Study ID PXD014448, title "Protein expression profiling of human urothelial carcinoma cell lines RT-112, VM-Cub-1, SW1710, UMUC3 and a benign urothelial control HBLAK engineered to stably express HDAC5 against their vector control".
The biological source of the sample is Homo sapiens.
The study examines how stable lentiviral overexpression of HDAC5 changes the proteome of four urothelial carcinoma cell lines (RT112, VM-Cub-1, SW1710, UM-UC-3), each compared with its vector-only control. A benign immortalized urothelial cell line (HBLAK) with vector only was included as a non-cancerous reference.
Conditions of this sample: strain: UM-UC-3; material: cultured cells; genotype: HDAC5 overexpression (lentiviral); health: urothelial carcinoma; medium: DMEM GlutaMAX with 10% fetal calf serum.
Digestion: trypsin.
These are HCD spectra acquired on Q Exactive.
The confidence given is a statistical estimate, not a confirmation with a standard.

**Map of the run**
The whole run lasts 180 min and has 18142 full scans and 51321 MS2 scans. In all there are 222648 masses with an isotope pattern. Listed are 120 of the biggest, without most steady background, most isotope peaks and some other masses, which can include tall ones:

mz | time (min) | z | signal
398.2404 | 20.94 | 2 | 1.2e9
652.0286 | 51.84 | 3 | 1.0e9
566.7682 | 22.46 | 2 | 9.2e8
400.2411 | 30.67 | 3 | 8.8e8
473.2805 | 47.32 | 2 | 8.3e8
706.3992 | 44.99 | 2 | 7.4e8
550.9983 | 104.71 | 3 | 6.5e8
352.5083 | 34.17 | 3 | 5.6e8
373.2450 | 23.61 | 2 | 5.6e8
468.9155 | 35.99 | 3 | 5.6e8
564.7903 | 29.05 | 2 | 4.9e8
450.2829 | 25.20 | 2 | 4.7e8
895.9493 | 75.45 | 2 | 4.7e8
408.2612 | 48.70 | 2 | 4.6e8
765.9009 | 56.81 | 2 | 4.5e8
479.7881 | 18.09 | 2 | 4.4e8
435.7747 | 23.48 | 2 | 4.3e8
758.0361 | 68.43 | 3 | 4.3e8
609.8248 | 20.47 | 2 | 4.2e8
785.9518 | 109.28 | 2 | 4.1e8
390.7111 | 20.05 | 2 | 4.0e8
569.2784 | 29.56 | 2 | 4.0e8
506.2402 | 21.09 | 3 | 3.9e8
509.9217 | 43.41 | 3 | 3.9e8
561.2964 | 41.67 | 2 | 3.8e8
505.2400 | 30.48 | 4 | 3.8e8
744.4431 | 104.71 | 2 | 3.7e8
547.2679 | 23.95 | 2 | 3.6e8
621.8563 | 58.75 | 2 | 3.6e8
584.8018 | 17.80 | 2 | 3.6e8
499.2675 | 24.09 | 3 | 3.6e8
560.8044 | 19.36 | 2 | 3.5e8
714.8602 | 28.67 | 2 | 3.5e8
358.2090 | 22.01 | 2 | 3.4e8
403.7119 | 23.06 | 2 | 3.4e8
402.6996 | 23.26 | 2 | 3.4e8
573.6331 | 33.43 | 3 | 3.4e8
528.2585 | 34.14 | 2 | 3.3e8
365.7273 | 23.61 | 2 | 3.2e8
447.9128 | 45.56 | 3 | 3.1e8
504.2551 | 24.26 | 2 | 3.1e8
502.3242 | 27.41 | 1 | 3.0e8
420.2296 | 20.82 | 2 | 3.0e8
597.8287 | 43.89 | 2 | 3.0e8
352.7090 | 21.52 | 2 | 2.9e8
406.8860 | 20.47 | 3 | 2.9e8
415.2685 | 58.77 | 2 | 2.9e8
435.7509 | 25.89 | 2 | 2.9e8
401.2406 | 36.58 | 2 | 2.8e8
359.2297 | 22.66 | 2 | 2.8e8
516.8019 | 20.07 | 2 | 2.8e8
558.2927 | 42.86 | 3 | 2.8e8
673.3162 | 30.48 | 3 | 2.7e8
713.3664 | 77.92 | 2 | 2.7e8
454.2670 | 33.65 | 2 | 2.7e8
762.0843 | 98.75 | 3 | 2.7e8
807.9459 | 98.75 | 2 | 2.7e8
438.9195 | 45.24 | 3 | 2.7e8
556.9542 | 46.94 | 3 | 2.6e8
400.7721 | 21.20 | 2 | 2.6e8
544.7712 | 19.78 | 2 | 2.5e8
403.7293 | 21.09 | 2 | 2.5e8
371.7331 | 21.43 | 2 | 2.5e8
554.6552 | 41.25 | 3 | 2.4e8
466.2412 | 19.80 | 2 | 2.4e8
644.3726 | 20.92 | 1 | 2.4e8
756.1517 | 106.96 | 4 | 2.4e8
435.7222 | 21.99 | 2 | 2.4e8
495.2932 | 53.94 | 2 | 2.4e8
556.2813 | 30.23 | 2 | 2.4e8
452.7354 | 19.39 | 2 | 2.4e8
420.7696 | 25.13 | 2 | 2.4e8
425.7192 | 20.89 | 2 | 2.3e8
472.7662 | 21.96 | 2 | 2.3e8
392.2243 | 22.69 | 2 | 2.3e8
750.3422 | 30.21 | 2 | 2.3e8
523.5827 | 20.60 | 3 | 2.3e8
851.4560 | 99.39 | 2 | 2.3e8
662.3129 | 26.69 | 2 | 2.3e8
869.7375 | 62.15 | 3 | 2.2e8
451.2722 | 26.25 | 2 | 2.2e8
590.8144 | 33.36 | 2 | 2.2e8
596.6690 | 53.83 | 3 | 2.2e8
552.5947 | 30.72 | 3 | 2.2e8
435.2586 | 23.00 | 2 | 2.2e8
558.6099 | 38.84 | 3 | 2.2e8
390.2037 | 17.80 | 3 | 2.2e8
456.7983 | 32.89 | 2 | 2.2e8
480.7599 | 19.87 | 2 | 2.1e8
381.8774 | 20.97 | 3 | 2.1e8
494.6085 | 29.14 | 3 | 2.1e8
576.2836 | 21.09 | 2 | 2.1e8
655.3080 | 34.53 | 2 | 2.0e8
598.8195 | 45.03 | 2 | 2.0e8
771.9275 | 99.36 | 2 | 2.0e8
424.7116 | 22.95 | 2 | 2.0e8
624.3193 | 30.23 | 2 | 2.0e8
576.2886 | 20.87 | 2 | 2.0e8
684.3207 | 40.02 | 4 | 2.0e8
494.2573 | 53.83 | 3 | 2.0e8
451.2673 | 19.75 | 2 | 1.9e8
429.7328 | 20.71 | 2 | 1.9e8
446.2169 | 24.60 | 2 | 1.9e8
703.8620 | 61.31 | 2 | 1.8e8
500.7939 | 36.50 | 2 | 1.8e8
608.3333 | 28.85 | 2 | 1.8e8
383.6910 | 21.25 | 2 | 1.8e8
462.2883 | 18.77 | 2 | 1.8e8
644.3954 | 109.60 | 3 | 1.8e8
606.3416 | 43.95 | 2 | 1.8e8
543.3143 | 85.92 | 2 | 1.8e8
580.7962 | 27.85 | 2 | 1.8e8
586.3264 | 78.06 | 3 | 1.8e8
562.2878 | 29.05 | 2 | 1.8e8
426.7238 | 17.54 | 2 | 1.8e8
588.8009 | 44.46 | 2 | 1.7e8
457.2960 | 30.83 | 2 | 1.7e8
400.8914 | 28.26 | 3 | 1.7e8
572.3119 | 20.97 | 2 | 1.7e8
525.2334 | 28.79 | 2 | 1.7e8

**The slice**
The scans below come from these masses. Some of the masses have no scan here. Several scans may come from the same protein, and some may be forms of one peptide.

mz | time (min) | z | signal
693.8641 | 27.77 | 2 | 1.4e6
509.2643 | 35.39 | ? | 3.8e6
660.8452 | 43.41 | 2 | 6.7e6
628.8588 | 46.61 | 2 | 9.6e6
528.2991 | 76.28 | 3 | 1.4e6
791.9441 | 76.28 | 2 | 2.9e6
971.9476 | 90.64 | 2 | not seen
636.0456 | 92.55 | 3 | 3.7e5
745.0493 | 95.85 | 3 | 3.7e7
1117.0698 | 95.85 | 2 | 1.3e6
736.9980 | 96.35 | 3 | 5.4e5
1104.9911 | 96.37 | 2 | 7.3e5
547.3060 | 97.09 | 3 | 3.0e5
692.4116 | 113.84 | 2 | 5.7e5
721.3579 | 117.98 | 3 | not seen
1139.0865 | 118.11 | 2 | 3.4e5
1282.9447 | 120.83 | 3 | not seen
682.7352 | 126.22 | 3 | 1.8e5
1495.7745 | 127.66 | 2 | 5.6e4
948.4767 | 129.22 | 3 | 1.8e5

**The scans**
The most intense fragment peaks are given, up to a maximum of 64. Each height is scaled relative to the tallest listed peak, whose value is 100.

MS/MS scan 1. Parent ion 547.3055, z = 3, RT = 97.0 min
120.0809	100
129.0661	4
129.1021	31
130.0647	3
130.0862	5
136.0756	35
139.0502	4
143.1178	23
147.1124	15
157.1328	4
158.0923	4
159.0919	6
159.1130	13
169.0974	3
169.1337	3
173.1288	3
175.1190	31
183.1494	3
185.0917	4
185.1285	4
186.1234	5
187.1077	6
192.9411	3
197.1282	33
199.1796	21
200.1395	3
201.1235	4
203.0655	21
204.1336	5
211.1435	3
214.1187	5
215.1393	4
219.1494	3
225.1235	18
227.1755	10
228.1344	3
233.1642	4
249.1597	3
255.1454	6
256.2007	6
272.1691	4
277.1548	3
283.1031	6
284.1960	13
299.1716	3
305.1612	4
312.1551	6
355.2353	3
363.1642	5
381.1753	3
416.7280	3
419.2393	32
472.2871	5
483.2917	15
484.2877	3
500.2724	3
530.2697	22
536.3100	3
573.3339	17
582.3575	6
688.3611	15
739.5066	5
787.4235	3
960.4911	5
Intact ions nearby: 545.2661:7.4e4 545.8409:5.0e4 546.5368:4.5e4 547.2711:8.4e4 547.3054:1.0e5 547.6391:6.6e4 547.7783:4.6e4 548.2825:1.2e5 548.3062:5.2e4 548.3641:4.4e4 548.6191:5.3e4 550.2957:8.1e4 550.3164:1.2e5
Call: (+57.02)-ILAQVVGDVDTSLPR
How sure: 70%
Lower-ranked matches: none of these (30%)
Source protein: 116 kDa U5 small nuclear ribonucleoprotein component (EFTUD2, Q15029), if the peptide is right
Fragment assignments: 175.12 -> y1, 272.17 -> y2, 472.29 -> y4, 573.33 -> y5, 688.36 -> y6, 787.42 -> y7, 284.20 -> b2, 355.24 -> b3, 483.29 -> b4, 582.36 -> b5, 158.09 -> y1-NH3, 255.15 -> y2-NH3, 228.13 -> y4-NH3^2+, 143.12 -> a1, 256.20 -> a2, 299.17 -> int. AQV

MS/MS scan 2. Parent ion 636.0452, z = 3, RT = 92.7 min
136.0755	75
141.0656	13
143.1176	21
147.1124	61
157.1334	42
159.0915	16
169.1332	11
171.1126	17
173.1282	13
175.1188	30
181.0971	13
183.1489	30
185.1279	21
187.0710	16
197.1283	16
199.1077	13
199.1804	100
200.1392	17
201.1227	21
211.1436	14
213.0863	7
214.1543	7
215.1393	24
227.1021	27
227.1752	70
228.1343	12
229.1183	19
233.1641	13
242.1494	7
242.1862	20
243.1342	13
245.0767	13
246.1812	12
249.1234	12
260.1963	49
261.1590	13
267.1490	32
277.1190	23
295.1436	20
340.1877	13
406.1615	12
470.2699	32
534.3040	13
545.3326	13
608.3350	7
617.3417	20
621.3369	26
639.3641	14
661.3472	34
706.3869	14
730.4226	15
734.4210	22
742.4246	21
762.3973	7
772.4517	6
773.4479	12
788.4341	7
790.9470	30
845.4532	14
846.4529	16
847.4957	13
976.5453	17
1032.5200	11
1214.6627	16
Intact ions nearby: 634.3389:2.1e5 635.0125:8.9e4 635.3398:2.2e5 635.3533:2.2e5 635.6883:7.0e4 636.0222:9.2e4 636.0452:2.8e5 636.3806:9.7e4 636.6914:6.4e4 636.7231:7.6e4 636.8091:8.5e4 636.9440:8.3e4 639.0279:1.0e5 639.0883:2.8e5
Call: LLVPPLC(+57.02)IRPSVVSDLK
How sure: 70%
Lower-ranked matches: none of these (30%)
Source protein: DNA-directed RNA polymerase III subunit RPC1 (POLR3A, O14802), if the peptide is right
Fragment assignments: 147.11 -> y1, 260.20 -> y2, 742.42 -> y13^2+, 790.95 -> y14^2+, 227.18 -> b2, 242.19 -> y2-H2O, 199.18 -> a2

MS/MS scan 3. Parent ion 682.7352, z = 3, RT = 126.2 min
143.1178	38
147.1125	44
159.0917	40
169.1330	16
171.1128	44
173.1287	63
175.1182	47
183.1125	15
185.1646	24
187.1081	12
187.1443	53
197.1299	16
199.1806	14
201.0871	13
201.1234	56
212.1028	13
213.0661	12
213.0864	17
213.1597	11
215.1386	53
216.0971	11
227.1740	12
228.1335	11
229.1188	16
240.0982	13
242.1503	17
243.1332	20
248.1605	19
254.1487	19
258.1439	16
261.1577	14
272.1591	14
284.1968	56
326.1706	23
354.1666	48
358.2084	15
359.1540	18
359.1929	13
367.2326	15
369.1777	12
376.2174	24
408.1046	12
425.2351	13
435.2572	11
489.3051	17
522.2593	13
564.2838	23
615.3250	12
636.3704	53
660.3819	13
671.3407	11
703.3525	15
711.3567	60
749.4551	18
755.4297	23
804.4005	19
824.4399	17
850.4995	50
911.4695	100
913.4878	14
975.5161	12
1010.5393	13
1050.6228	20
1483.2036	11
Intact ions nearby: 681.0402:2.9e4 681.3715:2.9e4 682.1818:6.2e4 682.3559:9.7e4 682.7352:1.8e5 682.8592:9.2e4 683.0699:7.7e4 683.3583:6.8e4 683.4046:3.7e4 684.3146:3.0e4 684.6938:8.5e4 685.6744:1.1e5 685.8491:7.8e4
Call: LGLLTEQLQSLTLFLQTK
How sure: 99%
Source protein: Sperm-associated antigen 5 (SPAG5, Q96R06)
Fragment assignments: 147.11 -> y1, 248.16 -> y2, 376.22 -> y3, 489.31 -> y4, 636.37 -> y5, 749.46 -> y6, 850.50 -> y7, 1050.62 -> y9, 171.11 -> b2, 284.20 -> b3, 755.43 -> b7, 358.21 -> y3-H2O, 359.19 -> y3-NH3, 143.12 -> a2, 359.15 -> int. TEQ

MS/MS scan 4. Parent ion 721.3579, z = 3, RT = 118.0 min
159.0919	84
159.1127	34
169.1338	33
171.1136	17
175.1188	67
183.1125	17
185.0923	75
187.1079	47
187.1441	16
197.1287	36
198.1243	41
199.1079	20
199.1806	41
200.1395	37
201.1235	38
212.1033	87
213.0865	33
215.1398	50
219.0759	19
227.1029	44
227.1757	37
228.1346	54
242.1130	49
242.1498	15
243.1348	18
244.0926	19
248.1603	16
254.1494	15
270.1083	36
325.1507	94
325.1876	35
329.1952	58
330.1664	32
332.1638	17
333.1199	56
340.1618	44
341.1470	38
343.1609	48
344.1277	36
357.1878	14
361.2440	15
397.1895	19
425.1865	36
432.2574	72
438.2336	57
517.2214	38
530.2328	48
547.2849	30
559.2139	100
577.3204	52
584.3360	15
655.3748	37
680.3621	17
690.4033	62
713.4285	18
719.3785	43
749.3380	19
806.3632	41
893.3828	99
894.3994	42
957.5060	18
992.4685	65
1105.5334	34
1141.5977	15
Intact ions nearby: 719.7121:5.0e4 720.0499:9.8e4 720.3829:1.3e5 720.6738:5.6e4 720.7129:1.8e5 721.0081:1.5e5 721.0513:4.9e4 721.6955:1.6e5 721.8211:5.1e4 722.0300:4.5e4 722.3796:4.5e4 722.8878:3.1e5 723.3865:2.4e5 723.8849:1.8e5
Call: (+57.02)-IWC(+57.02)FGPDGTGPNILTDITK
How sure: 40%
Lower-ranked matches: none of these (60%)
Source protein: Elongation factor 2 (EEF2, P13639), if the peptide is right
Fragment assignments: 248.16 -> y2, 361.24 -> y3, 577.32 -> y5, 690.40 -> y6, 171.11 -> b1, 357.19 -> b2, 517.22 -> b3, 329.20 -> a2, 159.09 -> immonium W

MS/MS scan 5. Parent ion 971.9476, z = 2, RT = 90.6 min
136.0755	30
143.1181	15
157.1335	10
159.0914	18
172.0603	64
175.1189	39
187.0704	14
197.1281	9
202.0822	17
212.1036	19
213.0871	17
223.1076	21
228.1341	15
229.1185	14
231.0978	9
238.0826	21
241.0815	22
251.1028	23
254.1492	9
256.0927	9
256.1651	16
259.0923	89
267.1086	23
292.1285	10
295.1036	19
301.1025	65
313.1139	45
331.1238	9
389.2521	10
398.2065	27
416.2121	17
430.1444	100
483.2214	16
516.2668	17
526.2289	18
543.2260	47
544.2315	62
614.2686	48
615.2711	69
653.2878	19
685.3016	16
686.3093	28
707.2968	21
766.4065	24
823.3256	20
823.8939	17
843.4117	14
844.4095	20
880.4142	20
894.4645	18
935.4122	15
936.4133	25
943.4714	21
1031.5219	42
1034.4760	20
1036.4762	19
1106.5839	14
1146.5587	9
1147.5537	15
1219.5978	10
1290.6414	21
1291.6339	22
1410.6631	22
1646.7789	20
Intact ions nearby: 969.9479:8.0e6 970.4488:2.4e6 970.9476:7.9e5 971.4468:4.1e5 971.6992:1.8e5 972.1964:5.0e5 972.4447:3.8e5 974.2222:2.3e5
Call: TNM(+15.99)LGYTDHQFTELTR
How sure: 85%
Lower-ranked matches: none of these (15%)
Source protein: Citrate synthase, mitochondrial (CS, O75390)
Fragment assignments: 175.12 -> y1, 389.25 -> y3, 766.41 -> y6, 894.46 -> y7, 1031.52 -> y8, 516.27 -> y8^2+, 1146.56 -> y9, 1410.66 -> y11, 136.08 -> immonium Y

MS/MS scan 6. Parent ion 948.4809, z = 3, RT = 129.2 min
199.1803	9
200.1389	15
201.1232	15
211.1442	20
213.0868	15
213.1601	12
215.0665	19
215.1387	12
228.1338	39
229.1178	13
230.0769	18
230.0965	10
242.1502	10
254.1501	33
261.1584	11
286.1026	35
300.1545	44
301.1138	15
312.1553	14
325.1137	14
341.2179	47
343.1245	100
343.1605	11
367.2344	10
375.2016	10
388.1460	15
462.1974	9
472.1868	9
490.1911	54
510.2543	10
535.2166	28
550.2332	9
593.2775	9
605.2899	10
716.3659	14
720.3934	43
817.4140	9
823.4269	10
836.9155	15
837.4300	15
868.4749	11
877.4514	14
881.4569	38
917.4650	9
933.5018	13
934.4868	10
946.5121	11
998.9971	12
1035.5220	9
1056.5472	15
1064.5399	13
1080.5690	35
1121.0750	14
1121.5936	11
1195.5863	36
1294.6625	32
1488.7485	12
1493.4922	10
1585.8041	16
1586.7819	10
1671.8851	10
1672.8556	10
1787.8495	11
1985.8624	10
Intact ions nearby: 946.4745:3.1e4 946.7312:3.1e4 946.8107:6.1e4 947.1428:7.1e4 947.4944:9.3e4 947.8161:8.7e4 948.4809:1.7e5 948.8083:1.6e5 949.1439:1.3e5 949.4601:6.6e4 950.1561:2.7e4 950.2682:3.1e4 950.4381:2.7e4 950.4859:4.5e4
Call: (+42.01)-DGAGFLINLIDSPGHVDFSSEVTAALR
How sure: 85%
Lower-ranked matches: none of these (15%)
Source protein: Elongation factor 2 (EEF2, P13639)
Fragment assignments: 933.50 -> y9, 1080.57 -> y10, 1195.59 -> y11, 1294.66 -> y12, 1488.75 -> y14, 1585.80 -> y15, 1672.86 -> y16, 836.92 -> y16^2+, 1787.85 -> y17, 1064.54 -> y20^2+, 1121.08 -> y21^2+, 215.07 -> b2, 286.10 -> b3, 343.12 -> b4, 490.19 -> b5, 716.37 -> b7, 999.00 -> y19-NH3^2+, 325.11 -> b4-H2O, 472.19 -> b5-H2O, 462.20 -> a5, 341.22 -> int. LIN

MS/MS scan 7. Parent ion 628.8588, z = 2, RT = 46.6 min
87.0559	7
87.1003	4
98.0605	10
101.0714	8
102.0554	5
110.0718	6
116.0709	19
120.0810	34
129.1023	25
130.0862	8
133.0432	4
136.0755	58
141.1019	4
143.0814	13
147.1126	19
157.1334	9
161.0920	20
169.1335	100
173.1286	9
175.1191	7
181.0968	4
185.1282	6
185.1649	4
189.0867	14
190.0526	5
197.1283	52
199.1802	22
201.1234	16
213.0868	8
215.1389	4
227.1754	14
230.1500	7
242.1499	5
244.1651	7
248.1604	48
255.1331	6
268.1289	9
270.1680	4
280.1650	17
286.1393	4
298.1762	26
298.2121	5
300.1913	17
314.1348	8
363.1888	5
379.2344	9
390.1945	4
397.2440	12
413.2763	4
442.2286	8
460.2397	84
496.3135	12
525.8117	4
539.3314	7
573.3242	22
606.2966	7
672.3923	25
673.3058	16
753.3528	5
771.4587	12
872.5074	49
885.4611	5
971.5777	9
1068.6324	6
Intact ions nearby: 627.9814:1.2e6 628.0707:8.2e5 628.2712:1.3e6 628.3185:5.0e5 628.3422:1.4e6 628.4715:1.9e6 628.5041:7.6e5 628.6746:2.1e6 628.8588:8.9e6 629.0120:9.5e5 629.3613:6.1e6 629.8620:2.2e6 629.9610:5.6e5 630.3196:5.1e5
Call: STPVTVVLPDTK
How sure: 99%
Source protein: 116 kDa U5 small nuclear ribonucleoprotein component (EFTUD2, Q15029)
Fragment assignments: 147.11 -> y1, 248.16 -> y2, 363.19 -> y3, 460.24 -> y4, 573.32 -> y5, 672.39 -> y6, 771.46 -> y7, 872.51 -> y8, 971.58 -> y9, 1068.63 -> y10, 189.09 -> b2, 286.14 -> b3, 129.10 -> y1-H2O, 130.09 -> y1-NH3, 230.15 -> y2-H2O, 442.23 -> y4-H2O, 525.81 -> y10-H2O^2+, 268.13 -> b3-H2O, 161.09 -> a2, 280.17 -> int. TPV-H2O, 298.18 -> int. TPV, 300.19 -> int. VTV, 314.13 -> int. PDT, 397.24 -> int. PVTV, 413.28 -> int. TVVL, 496.31 -> int. PVTVV

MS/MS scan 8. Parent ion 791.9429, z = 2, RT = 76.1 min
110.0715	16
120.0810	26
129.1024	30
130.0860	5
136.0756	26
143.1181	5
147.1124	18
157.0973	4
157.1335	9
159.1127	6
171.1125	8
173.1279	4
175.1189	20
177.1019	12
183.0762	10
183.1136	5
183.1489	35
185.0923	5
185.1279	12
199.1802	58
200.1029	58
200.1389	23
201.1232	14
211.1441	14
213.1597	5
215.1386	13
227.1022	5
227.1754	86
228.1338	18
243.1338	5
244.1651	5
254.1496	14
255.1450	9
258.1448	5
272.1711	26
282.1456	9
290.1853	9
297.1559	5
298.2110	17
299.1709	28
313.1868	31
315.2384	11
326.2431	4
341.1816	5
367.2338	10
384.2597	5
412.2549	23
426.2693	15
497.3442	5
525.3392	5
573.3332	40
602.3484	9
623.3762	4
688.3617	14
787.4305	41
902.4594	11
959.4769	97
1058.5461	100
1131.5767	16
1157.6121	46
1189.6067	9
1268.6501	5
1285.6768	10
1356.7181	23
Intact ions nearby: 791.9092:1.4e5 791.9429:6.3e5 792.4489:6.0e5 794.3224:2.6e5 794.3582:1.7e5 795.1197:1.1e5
Call: ILAQVVGDVDTSLPR
How sure: 99%
Source protein: 116 kDa U5 small nuclear ribonucleoprotein component (EFTUD2, Q15029)
Fragment assignments: 175.12 -> y1, 272.17 -> y2, 573.33 -> y5, 688.36 -> y6, 787.43 -> y7, 902.46 -> y8, 959.48 -> y9, 1058.55 -> y10, 1157.61 -> y11, 1285.68 -> y12, 1356.72 -> y13, 227.18 -> b2, 298.21 -> b3, 426.27 -> b4, 525.34 -> b5, 255.15 -> y2-NH3, 1268.65 -> y12-NH3, 199.18 -> a2, 497.34 -> a5, 129.10 -> int. VG-CO, 157.10 -> int. VG, 157.13 -> int. LA-CO, 173.13 -> int. SL-CO, 183.11 -> int. SL-H2O, 183.15 -> int. LP-CO, 185.13 -> int. LA, 200.10 -> int. AQ, 200.14 -> int. QV-CO, 201.12 -> int. SL, 211.14 -> int. LP, 228.13 -> int. QV, 299.17 -> int. AQV, 313.19 -> int. LAQ, 412.25 -> int. LAQV

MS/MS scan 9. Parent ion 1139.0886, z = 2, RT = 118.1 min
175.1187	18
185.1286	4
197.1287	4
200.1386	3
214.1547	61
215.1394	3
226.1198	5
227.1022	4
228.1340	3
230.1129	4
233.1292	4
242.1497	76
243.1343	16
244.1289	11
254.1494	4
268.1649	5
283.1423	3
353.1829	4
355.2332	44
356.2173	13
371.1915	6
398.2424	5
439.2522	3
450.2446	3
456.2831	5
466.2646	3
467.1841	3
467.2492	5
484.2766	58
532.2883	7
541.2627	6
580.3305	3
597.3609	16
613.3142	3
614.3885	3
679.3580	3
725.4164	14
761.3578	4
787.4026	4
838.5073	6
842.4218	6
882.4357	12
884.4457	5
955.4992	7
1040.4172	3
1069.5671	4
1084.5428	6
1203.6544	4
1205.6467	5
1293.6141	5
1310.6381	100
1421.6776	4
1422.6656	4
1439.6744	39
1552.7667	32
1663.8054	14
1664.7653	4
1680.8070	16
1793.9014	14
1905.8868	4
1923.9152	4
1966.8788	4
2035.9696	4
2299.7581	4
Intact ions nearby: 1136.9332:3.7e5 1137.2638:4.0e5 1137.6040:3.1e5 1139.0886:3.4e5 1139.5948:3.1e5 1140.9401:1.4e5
Call: (+57.02)-ALLELQLEPEELYQTFQR
How sure: 70%
Lower-ranked matches: none of these (30%)
Source protein: Elongation factor 2 (EEF2, P13639), if the peptide is right
Fragment assignments: 175.12 -> y1, 450.24 -> y3, 679.36 -> y5, 842.42 -> y6, 955.50 -> y7, 1084.54 -> y8, 1310.64 -> y10, 1439.67 -> y11, 1552.77 -> y12, 1680.81 -> y13, 1793.90 -> y14, 242.15 -> b2, 355.23 -> b3, 484.28 -> b4, 597.36 -> b5, 725.42 -> b6, 838.51 -> b7, 1293.61 -> y10-NH3, 1421.68 -> y11-H2O, 1422.67 -> y11-NH3, 1663.81 -> y13-NH3, 466.26 -> b4-H2O, 214.15 -> a2, 456.28 -> a4, 215.14 -> int. LE-CO, 227.10 -> int. EP, 230.11 -> int. QT, 243.13 -> int. LE, 353.18 -> int. ELQ-H2O, 356.22 -> int. LLE, 371.19 -> int. ELQ

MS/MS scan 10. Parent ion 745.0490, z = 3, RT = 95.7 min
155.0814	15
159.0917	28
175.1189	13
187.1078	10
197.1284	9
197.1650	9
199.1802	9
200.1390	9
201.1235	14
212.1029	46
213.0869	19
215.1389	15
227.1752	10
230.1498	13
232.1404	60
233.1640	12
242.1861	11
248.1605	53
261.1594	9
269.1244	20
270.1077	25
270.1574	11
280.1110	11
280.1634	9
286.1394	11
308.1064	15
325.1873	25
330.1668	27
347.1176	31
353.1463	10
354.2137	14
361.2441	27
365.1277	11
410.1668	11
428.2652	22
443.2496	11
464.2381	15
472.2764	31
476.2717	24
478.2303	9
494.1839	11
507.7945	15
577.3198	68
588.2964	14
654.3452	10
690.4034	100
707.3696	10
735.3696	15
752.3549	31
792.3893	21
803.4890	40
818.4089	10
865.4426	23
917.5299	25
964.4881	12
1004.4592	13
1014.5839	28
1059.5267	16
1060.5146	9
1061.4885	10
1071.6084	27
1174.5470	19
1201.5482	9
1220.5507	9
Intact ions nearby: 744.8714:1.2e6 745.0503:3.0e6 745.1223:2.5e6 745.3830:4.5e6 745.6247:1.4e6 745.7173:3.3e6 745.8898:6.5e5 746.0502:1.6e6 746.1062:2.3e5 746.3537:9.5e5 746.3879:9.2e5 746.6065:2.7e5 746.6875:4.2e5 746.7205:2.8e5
Call: KIWC(+57.02)FGPDGTGPNILTDITK
How sure: 99%
Source protein: Elongation factor 2 (EEF2, P13639)
Fragment assignments: 248.16 -> y2, 361.24 -> y3, 476.27 -> y4, 577.32 -> y5, 690.40 -> y6, 803.49 -> y7, 917.53 -> y8, 1014.58 -> y9, 507.79 -> y9^2+, 1071.61 -> y10, 242.19 -> b2, 428.27 -> b3, 588.30 -> b4, 735.37 -> b5, 792.39 -> b6, 1004.46 -> b8, 1061.49 -> b9, 230.15 -> y2-H2O, 286.14 -> b4-NH3^2+, 1201.55 -> b11-H2O, 707.37 -> a5, 155.08 -> int. GP, 197.13 -> int. LT-H2O, 199.18 -> int. IL-CO, 212.10 -> int. PN, 213.09 -> int. PD, 215.14 -> int. LT, 227.18 -> int. IL, 269.12 -> int. GPN, 270.11 -> int. GPD, 280.11 -> int. C(+57.02)F-CO, 308.11 -> int. C(+57.02)F, 325.19 -> int. PNI, 330.17 -> int. LTD, 347.12 -> int. WC(+57.02), 365.13 -> int. C(+57.02)FG, 443.25 -> int. ILTD, 494.18 -> int. WC(+57.02)F, 654.35 -> int. PNILTD, 159.09 -> immonium W

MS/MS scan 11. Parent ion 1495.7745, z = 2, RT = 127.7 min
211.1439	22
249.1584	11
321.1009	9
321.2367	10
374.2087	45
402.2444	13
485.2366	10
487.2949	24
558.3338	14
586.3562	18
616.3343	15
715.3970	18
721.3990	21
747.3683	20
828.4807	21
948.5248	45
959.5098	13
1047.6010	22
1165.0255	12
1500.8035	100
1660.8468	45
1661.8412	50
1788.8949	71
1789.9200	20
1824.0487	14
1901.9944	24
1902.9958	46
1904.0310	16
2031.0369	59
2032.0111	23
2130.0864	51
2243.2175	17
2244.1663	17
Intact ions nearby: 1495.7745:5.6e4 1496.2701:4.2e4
Call: LMEPIYLVEIQC(+57.02)PEQVVGGIYGVLNR via the M+1 peak
How sure: 90%
Source protein: Elongation factor 2 (EEF2, P13639)
Fragment assignments: 402.24 -> y3, 558.33 -> y5, 721.40 -> y6, 948.52 -> y9, 1047.60 -> y10, 1500.80 -> y14, 1660.85 -> y15, 1788.89 -> y16, 1901.99 -> y17, 2031.04 -> y18, 2130.09 -> y19, 2243.22 -> y20, 747.37 -> b6, 959.51 -> b8, 211.14 -> int. PI, 374.21 -> int. PIY, 586.36 -> int. PIYLV, 715.40 -> int. PIYLVE, 1661.84 -> y15 isotope, 1903.00 -> y17 isotope

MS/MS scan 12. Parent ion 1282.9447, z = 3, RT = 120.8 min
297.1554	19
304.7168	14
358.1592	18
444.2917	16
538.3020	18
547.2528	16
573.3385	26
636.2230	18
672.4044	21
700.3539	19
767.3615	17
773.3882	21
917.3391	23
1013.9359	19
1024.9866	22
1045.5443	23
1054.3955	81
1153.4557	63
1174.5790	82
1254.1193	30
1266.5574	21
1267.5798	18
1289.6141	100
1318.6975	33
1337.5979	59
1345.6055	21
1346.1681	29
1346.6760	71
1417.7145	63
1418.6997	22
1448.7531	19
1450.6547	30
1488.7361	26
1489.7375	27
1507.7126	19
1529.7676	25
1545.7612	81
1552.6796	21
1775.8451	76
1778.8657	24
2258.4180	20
Call: VEEEDDAEHVLALTMLC(+57.02)LTEGAKDEC(+57.02)NVVEVVAR via the M+3 peak
How sure: 99%
Source protein: Nucleoplasmin-3 (NPM3, O75607)
Fragment assignments: 444.29 -> y4, 573.34 -> y5, 672.40 -> y6, 1045.54 -> y9, 1174.58 -> y10, 1289.61 -> y11, 1417.71 -> y12, 1488.74 -> y13, 1545.76 -> y14, 773.39 -> y14^2+, 1775.85 -> y16, 1024.99 -> y18^2+, 1254.12 -> y22^2+, 1346.17 -> y24^2+, 358.16 -> b3, 917.34 -> b8, 1054.40 -> b9, 1153.46 -> b10, 1266.56 -> b11, 1337.60 -> b12, 1450.65 -> b13, 700.35 -> y12-H2O^2+, 767.36 -> b14-H2O^2+, 1346.68 -> y24^2+ isotope, 1489.74 -> y13 isotope

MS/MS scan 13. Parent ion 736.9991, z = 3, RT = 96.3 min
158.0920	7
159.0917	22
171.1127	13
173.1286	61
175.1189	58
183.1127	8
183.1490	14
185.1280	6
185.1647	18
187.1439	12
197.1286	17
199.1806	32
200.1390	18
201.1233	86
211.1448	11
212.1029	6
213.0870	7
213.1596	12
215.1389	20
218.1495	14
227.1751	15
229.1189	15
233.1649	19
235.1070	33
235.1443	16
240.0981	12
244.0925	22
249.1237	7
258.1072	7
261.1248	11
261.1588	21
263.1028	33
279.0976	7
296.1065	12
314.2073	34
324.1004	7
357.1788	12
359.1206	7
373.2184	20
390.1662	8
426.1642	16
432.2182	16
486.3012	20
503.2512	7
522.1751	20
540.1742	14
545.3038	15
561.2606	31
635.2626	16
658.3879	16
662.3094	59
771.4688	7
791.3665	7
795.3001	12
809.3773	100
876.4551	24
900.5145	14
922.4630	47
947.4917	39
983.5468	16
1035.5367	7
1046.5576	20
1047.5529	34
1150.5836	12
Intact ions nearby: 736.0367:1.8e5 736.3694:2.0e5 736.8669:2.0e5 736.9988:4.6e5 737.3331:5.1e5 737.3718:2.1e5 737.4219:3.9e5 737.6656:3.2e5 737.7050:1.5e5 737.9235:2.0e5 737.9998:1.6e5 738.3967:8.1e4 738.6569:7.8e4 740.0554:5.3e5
Call: YDQDLC(+57.02)YTDILFTEQER
How sure: 99%
Source protein: 116 kDa U5 small nuclear ribonucleoprotein component (EFTUD2, Q15029)
Fragment assignments: 175.12 -> y1, 432.22 -> y3, 561.26 -> y4, 662.31 -> y5, 809.38 -> y6, 922.46 -> y7, 1035.54 -> y8, 1150.58 -> y9, 279.10 -> b2, 522.18 -> b4, 635.26 -> b5, 795.30 -> b6, 158.09 -> y1-NH3, 791.37 -> y6-H2O, 357.18 -> int. QDL, 359.12 -> int. DQD, 540.17 -> int. C(+57.02)YTD

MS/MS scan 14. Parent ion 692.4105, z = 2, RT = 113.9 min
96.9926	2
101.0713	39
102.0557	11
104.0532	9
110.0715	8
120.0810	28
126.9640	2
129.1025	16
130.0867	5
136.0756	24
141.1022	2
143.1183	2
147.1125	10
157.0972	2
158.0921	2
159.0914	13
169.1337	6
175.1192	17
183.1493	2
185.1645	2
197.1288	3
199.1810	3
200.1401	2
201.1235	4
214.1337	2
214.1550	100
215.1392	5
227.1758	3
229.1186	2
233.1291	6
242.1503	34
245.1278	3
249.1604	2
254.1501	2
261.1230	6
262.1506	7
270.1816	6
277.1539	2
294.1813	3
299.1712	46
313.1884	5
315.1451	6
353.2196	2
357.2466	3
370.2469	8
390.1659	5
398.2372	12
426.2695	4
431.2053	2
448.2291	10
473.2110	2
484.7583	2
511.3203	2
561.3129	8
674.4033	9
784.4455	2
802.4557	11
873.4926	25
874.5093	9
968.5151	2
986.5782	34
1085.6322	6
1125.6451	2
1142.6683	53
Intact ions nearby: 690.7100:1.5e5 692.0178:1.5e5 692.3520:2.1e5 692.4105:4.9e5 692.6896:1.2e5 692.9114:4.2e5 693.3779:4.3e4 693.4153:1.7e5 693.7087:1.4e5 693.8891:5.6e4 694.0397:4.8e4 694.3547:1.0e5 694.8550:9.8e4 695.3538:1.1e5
Call: (+57.02)-ALGVLAQLIWSR
How sure: 65%
Lower-ranked matches: none of these (35%)
Source protein: Citrate synthase, mitochondrial (CS, O75390), if the peptide is right
Fragment assignments: 175.12 -> y1, 262.15 -> y2, 448.23 -> y3, 561.31 -> y4, 674.40 -> y5, 802.46 -> y6, 873.49 -> y7, 986.58 -> y8, 1142.67 -> y10, 242.15 -> b2, 299.17 -> b3, 398.24 -> b4, 511.32 -> b5, 158.09 -> y1-NH3, 245.13 -> y2-NH3, 431.21 -> y3-NH3, 784.45 -> y6-H2O, 1125.65 -> y10-NH3, 101.07 -> a1, 214.16 -> a2, 370.25 -> a4, 129.10 -> int. GV-CO, 157.10 -> int. GV, 199.18 -> int. LI-CO, 227.18 -> int. LI, 270.18 -> int. LGV, 313.19 -> int. LAQ, 426.27 -> int. LAQL, 159.09 -> immonium W

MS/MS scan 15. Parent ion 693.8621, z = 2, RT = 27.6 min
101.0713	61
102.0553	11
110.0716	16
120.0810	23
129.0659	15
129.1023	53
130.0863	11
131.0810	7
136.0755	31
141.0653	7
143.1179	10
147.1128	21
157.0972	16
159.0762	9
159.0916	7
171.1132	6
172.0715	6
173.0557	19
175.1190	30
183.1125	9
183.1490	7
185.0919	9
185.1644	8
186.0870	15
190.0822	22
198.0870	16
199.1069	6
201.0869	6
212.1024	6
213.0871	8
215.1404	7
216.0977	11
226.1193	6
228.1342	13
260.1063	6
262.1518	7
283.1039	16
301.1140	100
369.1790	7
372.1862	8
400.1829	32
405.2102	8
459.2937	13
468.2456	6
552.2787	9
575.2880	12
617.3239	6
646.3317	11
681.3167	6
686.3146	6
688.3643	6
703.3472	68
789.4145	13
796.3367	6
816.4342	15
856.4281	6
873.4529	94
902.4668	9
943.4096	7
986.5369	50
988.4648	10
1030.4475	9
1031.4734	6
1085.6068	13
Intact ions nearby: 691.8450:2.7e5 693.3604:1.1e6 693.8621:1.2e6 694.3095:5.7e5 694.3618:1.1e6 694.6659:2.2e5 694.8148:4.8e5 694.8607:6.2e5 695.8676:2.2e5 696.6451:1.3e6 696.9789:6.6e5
Call: AQEAGLQQEQRK via the M+1 peak
How sure: 35%
Lower-ranked matches: AQEALGQQEQRK via the M+1 peak (30%); none of these (35%)
The order of two neighbouring residues is in doubt.
Source protein: Zinc finger CCCH-type with G patch domain-containing protein (ZGPAT, Q8N5A5), if the peptide is right
Fragment assignments (first sequence): 147.11 -> y1, 816.43 -> y6, 986.54 -> y8, 400.18 -> b4, 129.10 -> y1-H2O, 130.09 -> y1-NH3, 552.28 -> b6-H2O, 681.32 -> b7-NH3, 372.19 -> a4, 101.07 -> immonium Q, 102.06 -> immonium E

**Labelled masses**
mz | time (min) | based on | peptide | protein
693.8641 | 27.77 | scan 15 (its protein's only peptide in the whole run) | AQEAGLQQEQRK via the M+1 peak (only a guess) | ZGPAT, if the peptide is right (rests on one peptide)
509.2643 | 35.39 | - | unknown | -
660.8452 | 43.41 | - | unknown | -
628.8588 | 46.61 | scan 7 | STPVTVVLPDTK | EFTUD2
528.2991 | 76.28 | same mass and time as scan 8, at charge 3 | ILAQVVGDVDTSLPR | EFTUD2
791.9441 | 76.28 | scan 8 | ILAQVVGDVDTSLPR | EFTUD2
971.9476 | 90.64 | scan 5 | TNM(+15.99)LGYTDHQFTELTR | CS
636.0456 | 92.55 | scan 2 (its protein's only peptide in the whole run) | LLVPPLC(+57.02)IRPSVVSDLK (uncertain) | POLR3A, if the peptide is right (rests on one peptide)
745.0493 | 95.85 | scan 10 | KIWC(+57.02)FGPDGTGPNILTDITK | EEF2
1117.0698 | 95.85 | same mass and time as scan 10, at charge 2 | KIWC(+57.02)FGPDGTGPNILTDITK | EEF2
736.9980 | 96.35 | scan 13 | YDQDLC(+57.02)YTDILFTEQER | EFTUD2
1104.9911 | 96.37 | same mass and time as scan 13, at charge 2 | YDQDLC(+57.02)YTDILFTEQER | EFTUD2
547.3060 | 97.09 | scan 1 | (+57.02)-ILAQVVGDVDTSLPR (uncertain) | EFTUD2, if the peptide is right
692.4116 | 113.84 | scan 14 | (+57.02)-ALGVLAQLIWSR (uncertain) | CS, if the peptide is right
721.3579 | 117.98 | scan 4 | (+57.02)-IWC(+57.02)FGPDGTGPNILTDITK (only a guess) | EEF2, if the peptide is right
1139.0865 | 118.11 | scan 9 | (+57.02)-ALLELQLEPEELYQTFQR (uncertain) | EEF2, if the peptide is right
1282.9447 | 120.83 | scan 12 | VEEEDDAEHVLALTMLC(+57.02)LTEGAKDEC(+57.02)NVVEVVAR via the M+3 peak | NPM3
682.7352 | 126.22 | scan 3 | LGLLTEQLQSLTLFLQTK | SPAG5
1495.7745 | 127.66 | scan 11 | LMEPIYLVEIQC(+57.02)PEQVVGGIYGVLNR via the M+1 peak | EEF2
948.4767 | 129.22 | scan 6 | (+42.01)-DGAGFLINLIDSPGHVDFSSEVTAALR | EEF2

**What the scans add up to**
- Scans 6, 10 and 11: 3 peptides of Elongation factor 2 (EEF2, P13639). These scans cover residues 94-120, 648-667 and 740-765 of its 858 residues. Scans 4 and 9 may belong here too.
- Scans 7, 8 and 13: 3 peptides of 116 kDa U5 small nuclear ribonucleoprotein component (EFTUD2, Q15029). These scans cover residues 161-177, 183-194 and 380-394 of its 972 residues. Scan 1 may belong here too.